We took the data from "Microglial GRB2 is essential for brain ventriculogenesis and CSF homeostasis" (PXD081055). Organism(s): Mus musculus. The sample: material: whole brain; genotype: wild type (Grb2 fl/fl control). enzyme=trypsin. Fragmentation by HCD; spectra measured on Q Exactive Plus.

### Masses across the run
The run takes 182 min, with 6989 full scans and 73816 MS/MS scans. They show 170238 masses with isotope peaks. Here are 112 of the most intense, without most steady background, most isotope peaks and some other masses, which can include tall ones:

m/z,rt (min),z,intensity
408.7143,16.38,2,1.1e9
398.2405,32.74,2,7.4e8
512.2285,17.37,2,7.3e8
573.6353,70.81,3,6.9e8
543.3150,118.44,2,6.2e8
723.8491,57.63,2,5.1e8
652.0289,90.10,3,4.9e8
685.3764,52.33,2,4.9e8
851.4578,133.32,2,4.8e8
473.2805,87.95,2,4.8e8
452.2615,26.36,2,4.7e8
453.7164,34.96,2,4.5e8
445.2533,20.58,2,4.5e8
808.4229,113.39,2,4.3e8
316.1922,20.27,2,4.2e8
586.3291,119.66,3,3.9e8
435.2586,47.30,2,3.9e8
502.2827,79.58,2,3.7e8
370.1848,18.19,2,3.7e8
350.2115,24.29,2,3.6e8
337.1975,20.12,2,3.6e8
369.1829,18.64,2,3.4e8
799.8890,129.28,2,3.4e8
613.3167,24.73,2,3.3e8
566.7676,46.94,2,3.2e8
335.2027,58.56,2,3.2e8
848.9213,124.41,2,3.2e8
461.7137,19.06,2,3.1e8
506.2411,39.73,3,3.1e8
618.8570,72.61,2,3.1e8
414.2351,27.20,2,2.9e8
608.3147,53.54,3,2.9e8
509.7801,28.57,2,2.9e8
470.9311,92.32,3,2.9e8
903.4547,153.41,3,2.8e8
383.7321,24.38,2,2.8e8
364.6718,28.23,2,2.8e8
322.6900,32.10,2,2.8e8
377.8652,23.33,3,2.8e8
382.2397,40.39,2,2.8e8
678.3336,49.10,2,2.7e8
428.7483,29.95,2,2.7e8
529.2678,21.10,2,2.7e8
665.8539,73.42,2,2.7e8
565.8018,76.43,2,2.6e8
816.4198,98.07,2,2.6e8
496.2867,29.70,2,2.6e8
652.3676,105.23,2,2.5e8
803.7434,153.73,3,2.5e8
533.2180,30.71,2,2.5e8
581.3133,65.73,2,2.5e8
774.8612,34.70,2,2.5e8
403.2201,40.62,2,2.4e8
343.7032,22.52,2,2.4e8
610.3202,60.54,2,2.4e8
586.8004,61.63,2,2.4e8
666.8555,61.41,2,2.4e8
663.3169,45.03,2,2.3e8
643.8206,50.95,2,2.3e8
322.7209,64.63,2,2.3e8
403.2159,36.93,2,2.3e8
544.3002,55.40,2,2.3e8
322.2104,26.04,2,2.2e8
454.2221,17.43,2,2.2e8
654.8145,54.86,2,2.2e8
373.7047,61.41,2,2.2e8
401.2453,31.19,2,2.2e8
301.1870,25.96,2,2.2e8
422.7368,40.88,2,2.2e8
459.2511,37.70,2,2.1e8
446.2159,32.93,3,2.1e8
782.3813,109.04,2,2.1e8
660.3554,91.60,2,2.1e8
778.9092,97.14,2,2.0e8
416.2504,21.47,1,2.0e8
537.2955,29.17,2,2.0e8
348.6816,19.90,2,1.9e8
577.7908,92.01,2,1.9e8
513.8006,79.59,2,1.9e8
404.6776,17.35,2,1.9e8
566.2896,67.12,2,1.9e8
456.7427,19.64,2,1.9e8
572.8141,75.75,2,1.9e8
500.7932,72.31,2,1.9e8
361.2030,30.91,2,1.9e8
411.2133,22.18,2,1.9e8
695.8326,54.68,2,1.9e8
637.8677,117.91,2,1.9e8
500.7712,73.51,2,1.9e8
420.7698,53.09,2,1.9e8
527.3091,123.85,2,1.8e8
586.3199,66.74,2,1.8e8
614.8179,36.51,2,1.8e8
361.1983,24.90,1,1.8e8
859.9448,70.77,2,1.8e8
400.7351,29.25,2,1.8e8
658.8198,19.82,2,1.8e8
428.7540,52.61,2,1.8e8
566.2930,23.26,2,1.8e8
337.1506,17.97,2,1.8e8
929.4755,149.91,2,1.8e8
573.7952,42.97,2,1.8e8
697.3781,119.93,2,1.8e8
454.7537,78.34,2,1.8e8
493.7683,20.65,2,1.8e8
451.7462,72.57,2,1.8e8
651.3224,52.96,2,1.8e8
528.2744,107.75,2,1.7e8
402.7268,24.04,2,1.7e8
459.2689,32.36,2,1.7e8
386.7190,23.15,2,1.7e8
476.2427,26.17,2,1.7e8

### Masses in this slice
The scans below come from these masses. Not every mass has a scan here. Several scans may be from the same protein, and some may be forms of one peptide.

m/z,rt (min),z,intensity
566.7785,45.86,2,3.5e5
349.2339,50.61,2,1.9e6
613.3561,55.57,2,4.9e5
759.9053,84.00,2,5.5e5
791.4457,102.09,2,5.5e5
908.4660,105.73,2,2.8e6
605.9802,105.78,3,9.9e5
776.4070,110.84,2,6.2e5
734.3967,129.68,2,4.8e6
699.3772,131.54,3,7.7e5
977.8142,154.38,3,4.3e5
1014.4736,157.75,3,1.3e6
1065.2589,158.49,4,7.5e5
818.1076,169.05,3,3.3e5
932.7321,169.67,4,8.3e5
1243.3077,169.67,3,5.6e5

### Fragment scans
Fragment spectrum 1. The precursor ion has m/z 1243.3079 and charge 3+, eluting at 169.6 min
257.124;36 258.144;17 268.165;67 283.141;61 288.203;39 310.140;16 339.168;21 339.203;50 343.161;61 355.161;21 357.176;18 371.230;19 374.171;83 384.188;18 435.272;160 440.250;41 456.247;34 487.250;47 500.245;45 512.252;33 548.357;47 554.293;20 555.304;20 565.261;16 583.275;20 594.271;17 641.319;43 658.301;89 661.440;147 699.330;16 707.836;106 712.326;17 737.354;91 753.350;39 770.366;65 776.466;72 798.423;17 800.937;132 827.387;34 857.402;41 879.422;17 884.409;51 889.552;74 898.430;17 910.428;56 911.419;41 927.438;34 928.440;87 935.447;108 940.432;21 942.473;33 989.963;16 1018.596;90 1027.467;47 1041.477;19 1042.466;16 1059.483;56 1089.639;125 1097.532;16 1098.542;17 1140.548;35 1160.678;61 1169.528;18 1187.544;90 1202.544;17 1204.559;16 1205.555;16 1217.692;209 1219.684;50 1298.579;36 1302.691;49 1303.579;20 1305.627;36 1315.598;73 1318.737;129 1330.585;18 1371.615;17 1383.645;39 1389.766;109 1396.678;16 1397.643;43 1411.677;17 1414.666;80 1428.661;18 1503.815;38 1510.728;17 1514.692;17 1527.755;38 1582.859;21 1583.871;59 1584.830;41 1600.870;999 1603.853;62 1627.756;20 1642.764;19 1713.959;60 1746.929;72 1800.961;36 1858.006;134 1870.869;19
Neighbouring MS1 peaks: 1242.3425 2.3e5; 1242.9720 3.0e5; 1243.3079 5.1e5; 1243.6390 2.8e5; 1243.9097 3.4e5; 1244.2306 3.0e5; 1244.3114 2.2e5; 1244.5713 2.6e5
Assignment: PVAATNSESAMQQVLDNLGSLPNATGAAELDLIFLR selected as M+1 (prob. 0.98)
From: MAGUK p55 subfamily member 2 (Mpp2, Q9WV34)
Identified fragments:
288.203 y2
435.272 y3
548.357 y4
661.440 y5
776.466 y6
889.552 y7
1018.596 y8
1089.639 y9
1160.678 y10
1217.692 y11
1318.737 y12
1389.766 y13
1503.815 y14
1600.870 y15
800.937 y15++
1713.959 y16
1858.006 y18
268.165 b3
339.203 b4
440.250 b5
554.293 b6
641.319 b7
770.366 b8
857.402 b9
928.440 b10
1059.483 b11
1187.544 b12
1315.598 b13
1414.666 b14
1527.755 b15
1642.764 b16
1582.859 y15-H2O
753.350 b8-NH3
910.428 b10-H2O
911.419 b10-NH3
1041.477 b11-H2O
1169.528 b12-H2O
1298.579 b13-NH3
1397.643 b14-NH3
1510.728 b15-NH3
257.124 internal QQ
258.144 internal LGS
283.141 internal PNA
343.161 internal LDN
371.230 internal LGSL
384.188 internal PNAT
456.247 internal QVLD
1583.871 y15-H2O isotope

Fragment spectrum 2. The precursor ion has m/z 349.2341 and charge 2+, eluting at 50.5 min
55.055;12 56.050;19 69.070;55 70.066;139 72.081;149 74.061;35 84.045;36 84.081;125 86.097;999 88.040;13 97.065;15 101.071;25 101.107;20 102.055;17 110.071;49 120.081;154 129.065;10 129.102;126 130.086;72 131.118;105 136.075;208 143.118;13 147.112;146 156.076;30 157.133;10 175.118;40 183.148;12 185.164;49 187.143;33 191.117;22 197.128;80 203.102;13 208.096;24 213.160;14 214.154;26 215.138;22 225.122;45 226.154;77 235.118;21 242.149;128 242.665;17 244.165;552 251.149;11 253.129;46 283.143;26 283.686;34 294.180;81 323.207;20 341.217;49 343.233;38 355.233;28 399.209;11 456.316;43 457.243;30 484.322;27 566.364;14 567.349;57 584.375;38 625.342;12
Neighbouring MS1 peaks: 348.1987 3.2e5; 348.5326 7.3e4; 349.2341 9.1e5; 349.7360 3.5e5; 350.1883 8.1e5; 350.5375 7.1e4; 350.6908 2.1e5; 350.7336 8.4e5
Assignment: IAGIVPK (prob. 0.98)
From: Ubiquinone biosynthesis O-methyltransferase, mitochondrial (Coq3, Q8BMS4)
Identified fragments:
147.112 y1
244.165 y2
343.233 y3
456.316 y4
584.375 y6
242.149 b3
355.233 b4
129.102 y1-H2O
130.086 y1-NH3
226.154 y2-H2O
567.349 y6-NH3
157.133 a2
214.154 a3
101.071 internal AG-CO
129.065 internal AG
185.164 internal IV-CO
197.128 internal VP
213.160 internal IV
341.217 internal AGIV
70.066 Imm-P
72.081 Imm-V
84.081 Imm-K-NH3
86.097 Imm-L/I
101.107 Imm-K

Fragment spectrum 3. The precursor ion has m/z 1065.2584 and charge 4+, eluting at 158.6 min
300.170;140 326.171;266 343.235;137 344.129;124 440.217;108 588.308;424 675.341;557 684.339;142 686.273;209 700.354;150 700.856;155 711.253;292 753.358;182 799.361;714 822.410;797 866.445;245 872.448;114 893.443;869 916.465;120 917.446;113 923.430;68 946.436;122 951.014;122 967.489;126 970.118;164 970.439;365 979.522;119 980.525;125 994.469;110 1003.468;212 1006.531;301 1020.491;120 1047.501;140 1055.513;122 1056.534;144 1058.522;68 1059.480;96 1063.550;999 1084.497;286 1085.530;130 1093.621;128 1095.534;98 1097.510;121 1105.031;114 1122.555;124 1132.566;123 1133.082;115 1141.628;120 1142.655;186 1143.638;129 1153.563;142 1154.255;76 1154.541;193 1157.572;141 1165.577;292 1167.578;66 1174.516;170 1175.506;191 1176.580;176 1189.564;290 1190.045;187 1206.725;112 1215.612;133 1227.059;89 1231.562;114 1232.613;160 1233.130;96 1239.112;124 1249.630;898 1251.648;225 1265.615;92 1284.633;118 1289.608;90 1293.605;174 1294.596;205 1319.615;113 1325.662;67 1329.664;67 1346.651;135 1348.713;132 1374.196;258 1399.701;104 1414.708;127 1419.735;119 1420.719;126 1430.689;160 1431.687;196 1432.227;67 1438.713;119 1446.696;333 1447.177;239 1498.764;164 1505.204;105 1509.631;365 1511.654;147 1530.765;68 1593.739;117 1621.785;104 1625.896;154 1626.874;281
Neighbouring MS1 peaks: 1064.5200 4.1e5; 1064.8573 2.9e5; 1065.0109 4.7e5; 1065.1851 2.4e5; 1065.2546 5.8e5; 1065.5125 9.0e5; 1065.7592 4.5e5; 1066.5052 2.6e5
Assignment: IPDLNMDPYDGYDPSVLSHVLEGHGDAVWGLAFSPTSQR selected as M+2 (prob. 0.99)
From: Striatin-4 (Strn4, P58404)
Identified fragments:
588.308 y5
675.341 y6
822.410 y7
893.443 y8
1006.531 y9
1063.550 y10
1249.630 y11
1348.713 y12
1419.735 y13
1132.566 y21++
1232.613 y23++
1325.662 y25++
1374.196 y26++
916.465 y26+++
1431.687 y27++
326.171 b3
684.339 b6
799.361 b7
1059.480 b9
1174.516 b10
1509.631 b13
946.436 b26+++
970.118 b27+++
1289.608 b36+++
1055.513 y20-NH3++
1167.578 y22-NH3++
1227.059 b22-H2O++
344.129 internal MDP

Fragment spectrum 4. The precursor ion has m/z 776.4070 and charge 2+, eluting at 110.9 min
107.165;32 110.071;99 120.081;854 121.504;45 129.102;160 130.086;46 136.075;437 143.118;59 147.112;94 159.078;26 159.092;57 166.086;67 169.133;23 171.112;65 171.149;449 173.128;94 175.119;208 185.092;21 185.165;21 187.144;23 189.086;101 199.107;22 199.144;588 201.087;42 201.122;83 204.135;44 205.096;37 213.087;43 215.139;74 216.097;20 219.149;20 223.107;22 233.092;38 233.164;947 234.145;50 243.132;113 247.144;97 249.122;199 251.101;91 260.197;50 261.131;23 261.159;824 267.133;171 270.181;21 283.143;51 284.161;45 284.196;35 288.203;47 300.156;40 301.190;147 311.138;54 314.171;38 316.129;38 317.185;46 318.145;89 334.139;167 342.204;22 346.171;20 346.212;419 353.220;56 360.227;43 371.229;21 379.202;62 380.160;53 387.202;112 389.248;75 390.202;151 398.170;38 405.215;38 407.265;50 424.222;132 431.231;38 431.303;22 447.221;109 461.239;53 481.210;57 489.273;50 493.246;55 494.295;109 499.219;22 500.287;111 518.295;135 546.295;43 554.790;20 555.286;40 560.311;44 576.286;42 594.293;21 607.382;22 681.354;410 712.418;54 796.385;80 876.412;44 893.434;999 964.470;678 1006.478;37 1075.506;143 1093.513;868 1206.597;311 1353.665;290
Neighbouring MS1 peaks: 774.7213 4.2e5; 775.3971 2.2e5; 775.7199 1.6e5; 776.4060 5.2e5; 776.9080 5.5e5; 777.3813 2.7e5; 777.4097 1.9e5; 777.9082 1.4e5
Assignment: VVFIEAPDYETLR (prob. 0.99)
From: MAGUK p55 subfamily member 2 (Mpp2, Q9WV34)
Identified fragments:
175.119 y1
288.203 y2
389.248 y3
518.295 y4
681.354 y5
796.385 y6
893.434 y7
447.221 y7++
964.470 y8
1093.513 y9
1206.597 y10
1353.665 y11
199.144 b2
346.212 b3
876.412 y7-NH3
1075.506 y9-H2O
171.149 a2
185.092 internal PD-CO
187.144 internal TL-CO
201.087 internal EA
213.087 internal PD
215.139 internal TL
219.149 internal VF-CO
233.164 internal FI-CO
243.132 internal IE
247.144 internal VF
261.159 internal FI
314.171 internal IEA
360.227 internal VFI
390.202 internal FIE
461.239 internal FIEA
489.273 internal VFIE
120.081 Imm-F
136.075 Imm-Y

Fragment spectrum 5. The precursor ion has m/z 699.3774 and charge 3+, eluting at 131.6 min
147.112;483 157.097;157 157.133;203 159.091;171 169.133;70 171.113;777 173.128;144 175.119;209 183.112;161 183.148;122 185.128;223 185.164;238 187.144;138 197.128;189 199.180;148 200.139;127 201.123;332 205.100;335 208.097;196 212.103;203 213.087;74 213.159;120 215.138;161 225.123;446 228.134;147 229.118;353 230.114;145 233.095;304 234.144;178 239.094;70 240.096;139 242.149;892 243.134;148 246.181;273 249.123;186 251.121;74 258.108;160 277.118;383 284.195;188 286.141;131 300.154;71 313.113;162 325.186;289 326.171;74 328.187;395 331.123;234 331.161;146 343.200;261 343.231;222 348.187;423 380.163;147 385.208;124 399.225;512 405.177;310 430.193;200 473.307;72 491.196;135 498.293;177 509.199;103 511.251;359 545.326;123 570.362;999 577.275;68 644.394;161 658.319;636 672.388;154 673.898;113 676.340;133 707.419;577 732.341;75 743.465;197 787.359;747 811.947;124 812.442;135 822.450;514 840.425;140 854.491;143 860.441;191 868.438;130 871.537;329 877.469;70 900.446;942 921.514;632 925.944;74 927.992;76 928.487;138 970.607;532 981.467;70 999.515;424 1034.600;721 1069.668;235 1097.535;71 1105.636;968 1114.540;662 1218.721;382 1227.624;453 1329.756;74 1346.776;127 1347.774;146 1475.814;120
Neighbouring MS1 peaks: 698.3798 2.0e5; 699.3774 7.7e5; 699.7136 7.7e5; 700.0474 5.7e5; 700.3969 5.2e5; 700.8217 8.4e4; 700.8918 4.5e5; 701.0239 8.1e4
Assignment: IQTMFEQLALVDHPNIVK (prob. 0.99)
From: Nuclear receptor-binding protein 2 (Nrbp2, Q91V36)
Identified fragments:
147.112 y1
246.181 y2
473.307 y4
570.362 y5
707.419 y6
822.450 y7
921.514 y8
1034.600 y9
1105.636 y10
1218.721 y11
1346.776 y12
673.898 y12++
1475.814 y13
811.947 y14++
877.469 y15++
927.992 y16++
242.149 b2
343.200 b3
1329.756 y12-NH3
225.123 b2-NH3
325.186 b3-H2O
326.171 b3-NH3
732.341 b6-H2O
284.195 internal ALV
328.187 internal LVD
380.163 internal TMF
399.225 internal ALVD
405.177 internal FEQ
812.442 y14++ isotope
928.487 y16++ isotope
1347.774 y12 isotope

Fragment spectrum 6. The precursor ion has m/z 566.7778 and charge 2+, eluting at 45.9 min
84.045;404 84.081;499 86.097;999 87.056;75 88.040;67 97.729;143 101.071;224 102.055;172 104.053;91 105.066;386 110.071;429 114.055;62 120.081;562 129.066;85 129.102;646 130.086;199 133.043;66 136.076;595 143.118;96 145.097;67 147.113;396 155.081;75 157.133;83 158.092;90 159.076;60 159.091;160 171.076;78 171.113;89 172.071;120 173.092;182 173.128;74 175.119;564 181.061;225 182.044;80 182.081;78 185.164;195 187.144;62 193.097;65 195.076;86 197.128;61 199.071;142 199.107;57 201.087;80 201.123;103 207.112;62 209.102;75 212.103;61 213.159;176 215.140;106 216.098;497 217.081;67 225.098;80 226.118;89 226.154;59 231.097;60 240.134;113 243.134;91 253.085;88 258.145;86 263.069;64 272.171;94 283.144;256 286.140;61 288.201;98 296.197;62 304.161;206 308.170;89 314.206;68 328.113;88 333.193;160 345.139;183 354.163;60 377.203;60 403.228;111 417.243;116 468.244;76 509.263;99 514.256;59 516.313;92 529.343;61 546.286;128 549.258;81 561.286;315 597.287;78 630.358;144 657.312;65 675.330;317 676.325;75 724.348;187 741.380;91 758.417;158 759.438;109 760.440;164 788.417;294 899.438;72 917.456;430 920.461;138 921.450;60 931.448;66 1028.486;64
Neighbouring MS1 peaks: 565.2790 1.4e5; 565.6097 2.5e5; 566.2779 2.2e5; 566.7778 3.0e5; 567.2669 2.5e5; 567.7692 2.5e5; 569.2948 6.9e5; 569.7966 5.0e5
Assignment: SQEIEELER (prob. 0.99)
From: CBP80/20-dependent translation initiation factor (Ctif, Q6PEE2)
Identified fragments:
175.119 y1
304.161 y2
417.243 y3
546.286 y4
675.330 y5
788.417 y6
917.456 y7
216.098 b2
345.139 b3
158.092 y1-NH3
899.438 y7-H2O
1028.486 y8-NH3
514.256 y8-H2O++
199.071 b2-NH3
328.113 b3-NH3
84.045 Imm-E-H2O
86.097 Imm-L/I
101.071 Imm-Q
102.055 Imm-E

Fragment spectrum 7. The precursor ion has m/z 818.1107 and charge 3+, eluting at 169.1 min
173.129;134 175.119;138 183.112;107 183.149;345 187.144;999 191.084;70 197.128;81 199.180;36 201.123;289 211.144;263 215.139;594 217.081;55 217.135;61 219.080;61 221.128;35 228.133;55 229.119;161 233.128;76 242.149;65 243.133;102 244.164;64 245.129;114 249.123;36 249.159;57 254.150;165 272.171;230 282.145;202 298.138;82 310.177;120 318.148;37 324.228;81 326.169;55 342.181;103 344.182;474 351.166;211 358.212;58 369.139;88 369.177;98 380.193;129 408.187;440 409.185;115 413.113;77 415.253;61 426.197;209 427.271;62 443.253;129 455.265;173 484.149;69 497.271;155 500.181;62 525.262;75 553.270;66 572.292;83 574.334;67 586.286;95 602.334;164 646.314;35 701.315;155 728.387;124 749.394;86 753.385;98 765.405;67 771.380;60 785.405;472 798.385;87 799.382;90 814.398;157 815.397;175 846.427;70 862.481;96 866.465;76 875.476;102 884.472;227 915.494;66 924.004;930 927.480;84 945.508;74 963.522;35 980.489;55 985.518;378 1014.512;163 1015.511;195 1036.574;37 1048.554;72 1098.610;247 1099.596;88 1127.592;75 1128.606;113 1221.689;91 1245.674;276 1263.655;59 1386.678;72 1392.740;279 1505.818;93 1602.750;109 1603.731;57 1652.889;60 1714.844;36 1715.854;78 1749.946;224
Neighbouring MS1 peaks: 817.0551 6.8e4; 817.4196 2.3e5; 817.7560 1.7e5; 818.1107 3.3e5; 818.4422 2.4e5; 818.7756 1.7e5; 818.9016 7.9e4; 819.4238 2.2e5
Assignment: TLEVYPPFLFFLTVGGVYHPR (prob. 0.99)
From: Glutathione S-transferase 3, mitochondrial (Mgst3, Q9CPU4)
Identified fragments:
175.119 y1
272.171 y2
572.292 y4
728.387 y6
785.405 y7
884.472 y8
985.518 y9
1098.610 y10
1245.674 y11
1392.740 y12
1505.818 y13
1652.889 y14
1749.946 y15
875.476 y15++
924.004 y16++
215.139 b2
344.182 b3
443.253 b4
866.465 y15-H2O++
915.494 y16-NH3++
197.128 b2-H2O
326.169 b3-H2O
187.144 a2
415.253 a4
173.129 internal TV-CO
183.112 internal TV-H2O
201.123 internal TV
217.135 internal PF-CO
229.119 internal EV
243.133 internal LE
245.129 internal PF
342.181 internal PPF
358.212 internal PFL
455.265 internal PPFL
602.334 internal PPFLF

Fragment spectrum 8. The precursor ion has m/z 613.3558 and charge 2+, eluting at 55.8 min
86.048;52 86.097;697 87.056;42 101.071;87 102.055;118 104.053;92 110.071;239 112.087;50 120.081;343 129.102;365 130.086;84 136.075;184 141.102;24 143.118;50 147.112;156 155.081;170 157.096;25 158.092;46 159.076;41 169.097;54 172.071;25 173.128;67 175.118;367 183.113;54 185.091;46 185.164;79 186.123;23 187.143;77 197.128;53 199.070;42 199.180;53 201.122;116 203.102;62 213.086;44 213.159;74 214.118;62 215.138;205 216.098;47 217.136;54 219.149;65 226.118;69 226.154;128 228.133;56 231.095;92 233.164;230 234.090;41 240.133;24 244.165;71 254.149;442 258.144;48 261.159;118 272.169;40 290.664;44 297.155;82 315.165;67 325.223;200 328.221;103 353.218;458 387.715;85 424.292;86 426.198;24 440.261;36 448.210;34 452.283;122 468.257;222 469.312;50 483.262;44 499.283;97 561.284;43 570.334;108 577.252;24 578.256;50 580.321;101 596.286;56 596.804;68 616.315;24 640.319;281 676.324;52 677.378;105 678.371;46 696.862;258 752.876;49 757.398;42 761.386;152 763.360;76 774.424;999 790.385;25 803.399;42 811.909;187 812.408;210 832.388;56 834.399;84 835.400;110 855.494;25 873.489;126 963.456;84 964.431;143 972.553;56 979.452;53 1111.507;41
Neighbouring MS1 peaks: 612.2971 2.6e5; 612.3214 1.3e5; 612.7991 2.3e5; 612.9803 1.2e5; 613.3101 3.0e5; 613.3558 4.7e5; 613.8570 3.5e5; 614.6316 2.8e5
Assignment: PGVVVPPPPPNR (prob. 0.99)
From: Actin nucleation-promoting factor WASL (Wasl, Q91YD9)
Identified fragments:
175.118 y1
483.262 y4
580.321 y5
677.378 y6
774.424 y7
387.715 y7++
873.489 y8
972.553 y9
155.081 b2
254.149 b3
353.218 b4
452.283 b5
158.092 y1-NH3
757.398 y7-NH3
226.154 a3
325.223 a4
424.292 a5
87.056 Imm-N
112.087 Imm-R-NH3

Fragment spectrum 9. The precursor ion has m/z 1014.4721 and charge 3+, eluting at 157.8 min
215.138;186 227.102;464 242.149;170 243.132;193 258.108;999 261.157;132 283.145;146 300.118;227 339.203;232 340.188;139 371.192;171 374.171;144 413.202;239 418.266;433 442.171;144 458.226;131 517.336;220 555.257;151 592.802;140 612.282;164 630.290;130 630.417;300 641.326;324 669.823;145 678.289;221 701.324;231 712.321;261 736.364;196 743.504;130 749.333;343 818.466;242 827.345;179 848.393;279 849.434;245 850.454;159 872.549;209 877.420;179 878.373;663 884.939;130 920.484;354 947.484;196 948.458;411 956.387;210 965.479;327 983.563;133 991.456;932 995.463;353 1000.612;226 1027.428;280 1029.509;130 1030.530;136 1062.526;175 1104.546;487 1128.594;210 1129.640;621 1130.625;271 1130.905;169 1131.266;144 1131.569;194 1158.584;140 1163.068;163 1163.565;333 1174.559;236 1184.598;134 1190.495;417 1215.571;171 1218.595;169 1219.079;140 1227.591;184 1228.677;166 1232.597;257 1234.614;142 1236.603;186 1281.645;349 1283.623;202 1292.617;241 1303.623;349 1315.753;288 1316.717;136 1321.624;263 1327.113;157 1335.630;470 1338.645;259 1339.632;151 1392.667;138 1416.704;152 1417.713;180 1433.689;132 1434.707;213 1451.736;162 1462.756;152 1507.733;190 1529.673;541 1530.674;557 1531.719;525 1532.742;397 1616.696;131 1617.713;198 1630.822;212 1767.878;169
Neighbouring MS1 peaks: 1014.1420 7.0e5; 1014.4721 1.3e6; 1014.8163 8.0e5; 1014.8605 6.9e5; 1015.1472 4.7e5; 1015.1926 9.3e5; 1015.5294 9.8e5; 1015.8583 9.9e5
Assignment: TDHLYAFFIQWSPEIYAEDSGEYTR selected as M+3 (prob. 0.90)
From: Oxidation resistance protein 1 (Oxr1, Q4KMM3)
Identified fragments:
712.321 y6
827.345 y7
956.387 y8
1027.428 y9
1190.495 y10
1529.673 y13
1616.696 y14
630.290 b5
701.324 b6
848.393 b7
995.463 b8
1236.603 b10
612.282 b5-H2O
1218.595 b10-H2O
1530.674 y13 isotope
1617.713 y14 isotope

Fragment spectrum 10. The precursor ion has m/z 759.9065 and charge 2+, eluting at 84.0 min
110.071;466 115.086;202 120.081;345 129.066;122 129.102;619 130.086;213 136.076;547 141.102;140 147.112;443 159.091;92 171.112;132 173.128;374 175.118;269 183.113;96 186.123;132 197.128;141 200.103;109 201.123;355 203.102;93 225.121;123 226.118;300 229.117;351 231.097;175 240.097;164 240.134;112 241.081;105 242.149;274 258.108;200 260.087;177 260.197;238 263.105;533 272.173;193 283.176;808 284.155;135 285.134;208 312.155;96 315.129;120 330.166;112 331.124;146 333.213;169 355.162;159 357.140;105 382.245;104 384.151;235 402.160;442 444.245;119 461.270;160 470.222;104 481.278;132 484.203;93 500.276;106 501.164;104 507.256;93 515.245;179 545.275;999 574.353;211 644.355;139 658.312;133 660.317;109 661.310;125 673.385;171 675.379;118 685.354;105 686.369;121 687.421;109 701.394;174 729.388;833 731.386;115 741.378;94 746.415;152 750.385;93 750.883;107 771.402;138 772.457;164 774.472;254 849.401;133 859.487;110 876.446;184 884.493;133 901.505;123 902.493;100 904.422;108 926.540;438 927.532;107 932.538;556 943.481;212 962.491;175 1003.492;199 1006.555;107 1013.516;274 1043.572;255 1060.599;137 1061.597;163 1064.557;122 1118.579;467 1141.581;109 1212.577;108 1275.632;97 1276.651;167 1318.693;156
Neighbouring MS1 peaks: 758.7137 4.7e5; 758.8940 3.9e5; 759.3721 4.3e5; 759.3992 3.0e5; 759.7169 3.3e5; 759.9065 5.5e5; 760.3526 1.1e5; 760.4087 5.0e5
Assignment: IDTEQGTSILQSVK (prob. 0.99)
From: Protein FAM185A (Fam185a, Q7TPD2)
Identified fragments:
147.112 y1
333.213 y3
461.270 y4
574.353 y5
774.472 y7
932.538 y9
1060.599 y10
229.117 b2
330.166 b3
129.102 y1-H2O
130.086 y1-NH3
444.245 y4-NH3
1043.572 y10-NH3
312.155 b3-H2O
201.123 a2
1061.597 y10 isotope

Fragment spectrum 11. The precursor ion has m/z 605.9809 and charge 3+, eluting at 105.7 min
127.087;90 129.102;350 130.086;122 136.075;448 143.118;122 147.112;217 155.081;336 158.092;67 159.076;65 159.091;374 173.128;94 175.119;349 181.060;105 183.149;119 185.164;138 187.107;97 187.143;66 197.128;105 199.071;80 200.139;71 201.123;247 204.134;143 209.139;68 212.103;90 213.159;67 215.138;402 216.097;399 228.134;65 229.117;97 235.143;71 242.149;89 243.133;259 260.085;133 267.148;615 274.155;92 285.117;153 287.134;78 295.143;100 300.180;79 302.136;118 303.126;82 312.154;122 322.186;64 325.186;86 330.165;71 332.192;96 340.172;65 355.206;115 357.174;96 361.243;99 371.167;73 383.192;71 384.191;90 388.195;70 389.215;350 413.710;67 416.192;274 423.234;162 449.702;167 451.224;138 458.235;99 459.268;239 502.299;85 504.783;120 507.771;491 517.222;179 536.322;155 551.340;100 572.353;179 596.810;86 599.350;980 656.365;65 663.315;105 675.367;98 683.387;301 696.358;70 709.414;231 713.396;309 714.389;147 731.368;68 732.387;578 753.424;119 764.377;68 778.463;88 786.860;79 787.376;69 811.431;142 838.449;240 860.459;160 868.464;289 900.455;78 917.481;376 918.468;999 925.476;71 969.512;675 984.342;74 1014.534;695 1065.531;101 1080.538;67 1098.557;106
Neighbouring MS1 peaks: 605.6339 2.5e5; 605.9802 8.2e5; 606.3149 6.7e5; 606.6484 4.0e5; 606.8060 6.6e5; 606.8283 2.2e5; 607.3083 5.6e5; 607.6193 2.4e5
Assignment: SQSVDITAPGFNPLGGAGK (prob. 0.99)
From: Oxidation resistance protein 1 (Oxr1, Q4KMM3)
Identified fragments:
147.112 y1
204.134 y2
332.192 y4
389.215 y5
502.299 y6
599.350 y7
300.180 y7++
713.396 y8
860.459 y9
917.481 y10
1014.534 y11
507.771 y11++
216.097 b2
303.126 b3
517.222 b5
129.102 y1-H2O
130.086 y1-NH3
187.107 y2-NH3
900.455 y10-NH3
199.071 b2-NH3
285.117 b3-H2O
384.191 b4-H2O
228.134 internal LGG
302.136 internal SVD
312.154 internal DIT-H2O
325.186 internal NPL
330.165 internal DIT
416.192 internal PGFN
Apparently also in the isolation window: LETGQFLTFR (2+, m/z 606.33): y1 175.119, b2 243.133, y2 322.186, y3 423.234, y5 683.387, y7 868.464, y8 969.512, y9 1098.557

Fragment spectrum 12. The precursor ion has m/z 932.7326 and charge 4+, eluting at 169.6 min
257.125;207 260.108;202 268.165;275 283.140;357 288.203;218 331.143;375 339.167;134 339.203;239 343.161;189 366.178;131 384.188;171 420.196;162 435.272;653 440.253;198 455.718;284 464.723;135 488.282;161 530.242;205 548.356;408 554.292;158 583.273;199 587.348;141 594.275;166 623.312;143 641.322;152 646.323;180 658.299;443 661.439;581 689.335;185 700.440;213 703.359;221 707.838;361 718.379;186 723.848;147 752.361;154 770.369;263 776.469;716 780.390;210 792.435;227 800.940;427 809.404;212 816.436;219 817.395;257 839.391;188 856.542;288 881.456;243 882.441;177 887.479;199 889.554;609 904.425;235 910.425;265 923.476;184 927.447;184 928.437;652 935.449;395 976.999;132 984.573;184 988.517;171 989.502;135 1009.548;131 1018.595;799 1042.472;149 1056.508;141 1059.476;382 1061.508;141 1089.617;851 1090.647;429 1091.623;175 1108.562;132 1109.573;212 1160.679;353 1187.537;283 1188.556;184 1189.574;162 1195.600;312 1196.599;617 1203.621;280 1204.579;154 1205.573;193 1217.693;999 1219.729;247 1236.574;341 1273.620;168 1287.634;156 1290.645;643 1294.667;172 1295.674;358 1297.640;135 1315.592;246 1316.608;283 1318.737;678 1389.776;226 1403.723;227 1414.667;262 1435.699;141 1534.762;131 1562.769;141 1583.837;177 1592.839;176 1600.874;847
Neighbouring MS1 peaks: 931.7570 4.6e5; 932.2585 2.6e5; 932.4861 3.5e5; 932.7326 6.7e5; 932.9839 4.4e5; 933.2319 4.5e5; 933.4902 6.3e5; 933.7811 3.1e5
Assignment: PVAATNSESAMQQVLDNLGSLPNATGAAELDLIFLR selected as M+1 (prob. 0.98)
From: MAGUK p55 subfamily member 2 (Mpp2, Q9WV34)
Identified fragments:
288.203 y2
435.272 y3
548.356 y4
661.439 y5
776.469 y6
889.554 y7
1018.595 y8
1160.679 y10
1217.693 y11
1318.737 y12
1389.776 y13
1600.874 y15
800.940 y15++
268.165 b3
339.203 b4
440.253 b5
554.292 b6
641.322 b7
770.369 b8
928.437 b10
1059.476 b11
1187.537 b12
1315.592 b13
1414.667 b14
1583.837 y15-NH3
792.435 y15-NH3++
623.312 b7-H2O
752.361 b8-H2O
839.391 b9-H2O
910.425 b10-H2O
257.125 internal QQ
260.108 internal MQ
283.140 internal PNA
331.143 internal AMQ
343.161 internal LDN
384.188 internal PNAT

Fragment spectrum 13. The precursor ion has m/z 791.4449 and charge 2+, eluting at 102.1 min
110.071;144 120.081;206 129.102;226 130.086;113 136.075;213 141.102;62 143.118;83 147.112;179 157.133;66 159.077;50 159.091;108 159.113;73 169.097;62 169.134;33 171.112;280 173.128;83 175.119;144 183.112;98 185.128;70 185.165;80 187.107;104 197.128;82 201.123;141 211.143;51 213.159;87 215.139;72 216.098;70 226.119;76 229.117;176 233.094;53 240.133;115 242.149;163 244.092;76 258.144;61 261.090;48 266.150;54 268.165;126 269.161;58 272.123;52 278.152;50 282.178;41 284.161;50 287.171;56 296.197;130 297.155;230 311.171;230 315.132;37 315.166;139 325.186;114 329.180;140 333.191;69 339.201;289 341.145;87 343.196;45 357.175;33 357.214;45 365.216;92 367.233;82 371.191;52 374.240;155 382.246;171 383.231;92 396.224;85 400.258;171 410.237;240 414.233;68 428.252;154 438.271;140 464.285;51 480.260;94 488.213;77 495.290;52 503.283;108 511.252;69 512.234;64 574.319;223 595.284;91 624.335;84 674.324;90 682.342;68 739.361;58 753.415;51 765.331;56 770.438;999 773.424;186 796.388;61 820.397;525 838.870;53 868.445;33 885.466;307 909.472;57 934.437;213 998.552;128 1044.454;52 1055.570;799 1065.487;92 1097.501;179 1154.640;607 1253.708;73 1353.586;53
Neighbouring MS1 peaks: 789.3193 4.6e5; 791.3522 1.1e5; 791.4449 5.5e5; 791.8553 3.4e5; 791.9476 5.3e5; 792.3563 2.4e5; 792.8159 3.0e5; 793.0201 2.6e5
Assignment: LGASVVGIDPVAENIK (prob. 0.99)
From: Ubiquinone biosynthesis O-methyltransferase, mitochondrial (Coq3, Q8BMS4)
Identified fragments:
147.112 y1
374.240 y3
503.283 y4
574.319 y5
770.438 y7
885.466 y8
998.552 y9
1055.570 y10
1154.640 y11
1253.708 y12
171.112 b2
242.149 b3
329.180 b4
428.252 b5
129.102 y1-H2O
130.086 y1-NH3
357.214 y3-NH3
753.415 y7-NH3
868.445 y8-NH3
311.171 b4-H2O
410.237 b5-H2O
143.118 a2
400.258 a5
216.098 internal GAS
240.133 internal ASV-H2O
258.144 internal ASV
268.165 internal PVA
315.132 internal AEN
315.166 internal GASV
343.196 internal SVVG
357.175 internal ENI
511.252 internal PVAEN
624.335 internal PVAENI

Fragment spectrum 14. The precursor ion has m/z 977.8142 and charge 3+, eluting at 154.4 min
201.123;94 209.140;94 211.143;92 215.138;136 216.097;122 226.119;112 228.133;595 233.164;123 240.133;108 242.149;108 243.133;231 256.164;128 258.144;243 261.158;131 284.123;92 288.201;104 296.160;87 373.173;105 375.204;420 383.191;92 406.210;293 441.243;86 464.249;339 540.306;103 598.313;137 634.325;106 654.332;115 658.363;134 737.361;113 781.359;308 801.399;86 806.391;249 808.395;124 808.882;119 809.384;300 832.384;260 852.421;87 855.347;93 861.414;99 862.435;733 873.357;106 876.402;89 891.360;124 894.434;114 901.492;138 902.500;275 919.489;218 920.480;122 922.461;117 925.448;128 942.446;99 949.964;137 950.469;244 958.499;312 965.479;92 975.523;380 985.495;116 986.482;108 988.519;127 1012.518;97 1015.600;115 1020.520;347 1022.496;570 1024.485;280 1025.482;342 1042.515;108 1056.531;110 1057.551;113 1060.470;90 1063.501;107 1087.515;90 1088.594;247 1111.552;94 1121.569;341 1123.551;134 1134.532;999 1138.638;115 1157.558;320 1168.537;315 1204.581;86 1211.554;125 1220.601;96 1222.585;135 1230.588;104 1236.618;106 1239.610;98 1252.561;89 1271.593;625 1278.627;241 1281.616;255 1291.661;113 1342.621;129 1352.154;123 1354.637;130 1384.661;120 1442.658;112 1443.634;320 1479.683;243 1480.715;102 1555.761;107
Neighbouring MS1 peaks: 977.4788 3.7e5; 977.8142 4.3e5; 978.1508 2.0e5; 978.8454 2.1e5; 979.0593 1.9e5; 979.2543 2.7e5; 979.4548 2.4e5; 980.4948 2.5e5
Assignment: SVSDGQESTPPTPAPTSGIVGALM[+15.9949]EVMQK selected as M+1 (prob. 0.90)
From: Actin nucleation-promoting factor WASL (Wasl, Q91YD9)
Identified fragments:
406.210 y3
634.325 y5
781.359 y6
894.434 y7
965.479 y8
1022.496 y9
1121.569 y10
1291.661 y12
1020.520 y20++
891.360 b9
1354.637 b14
258.144 y2-NH3
958.499 y9-CH4SO
873.357 b9-H2O

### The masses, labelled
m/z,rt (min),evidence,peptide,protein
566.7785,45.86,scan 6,SQEIEELER,Ctif
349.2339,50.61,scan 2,IAGIVPK,Coq3
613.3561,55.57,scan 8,PGVVVPPPPPNR,Wasl
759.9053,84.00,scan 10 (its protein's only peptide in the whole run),IDTEQGTSILQSVK,Fam185a (rests on one peptide)
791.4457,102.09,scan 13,LGASVVGIDPVAENIK,Coq3
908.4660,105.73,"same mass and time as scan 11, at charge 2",SQSVDITAPGFNPLGGAGK,Oxr1
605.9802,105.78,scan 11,SQSVDITAPGFNPLGGAGK,Oxr1
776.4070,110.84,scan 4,VVFIEAPDYETLR,Mpp2
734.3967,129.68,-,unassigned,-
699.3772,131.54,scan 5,IQTMFEQLALVDHPNIVK,Nrbp2
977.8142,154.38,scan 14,SVSDGQESTPPTPAPTSGIVGALM[+15.9949]EVMQK selected as M+1,Wasl
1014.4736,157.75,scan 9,TDHLYAFFIQWSPEIYAEDSGEYTR selected as M+3,Oxr1
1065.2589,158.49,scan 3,IPDLNMDPYDGYDPSVLSHVLEGHGDAVWGLAFSPTSQR selected as M+2,Strn4
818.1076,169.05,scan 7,TLEVYPPFLFFLTVGGVYHPR,Mgst3
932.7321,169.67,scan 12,PVAATNSESAMQQVLDNLGSLPNATGAAELDLIFLR selected as M+1,Mpp2
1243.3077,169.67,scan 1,PVAATNSESAMQQVLDNLGSLPNATGAAELDLIFLR selected as M+1,Mpp2

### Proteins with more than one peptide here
- Scans 1, 4 and 12: 2 peptides of MAGUK p55 subfamily member 2 (Mpp2, Q9WV34). These scans cover residues 2-37 and 465-477 of its 552 residues.
- Scans 2 and 13: 2 peptides of Ubiquinone biosynthesis O-methyltransferase, mitochondrial (Coq3, Q8BMS4). These scans cover residues 168-183 and 271-277 of its 370 residues.
- Scans 8 and 14: 2 peptides of Actin nucleation-promoting factor WASL (Wasl, Q91YD9). These scans cover residues 327-338 and 445-473 of its 501 residues.
- Scans 9 and 11: 2 peptides of Oxidation resistance protein 1 (Oxr1, Q4KMM3). These scans cover residues 13-31 and 592-616 of its 866 residues.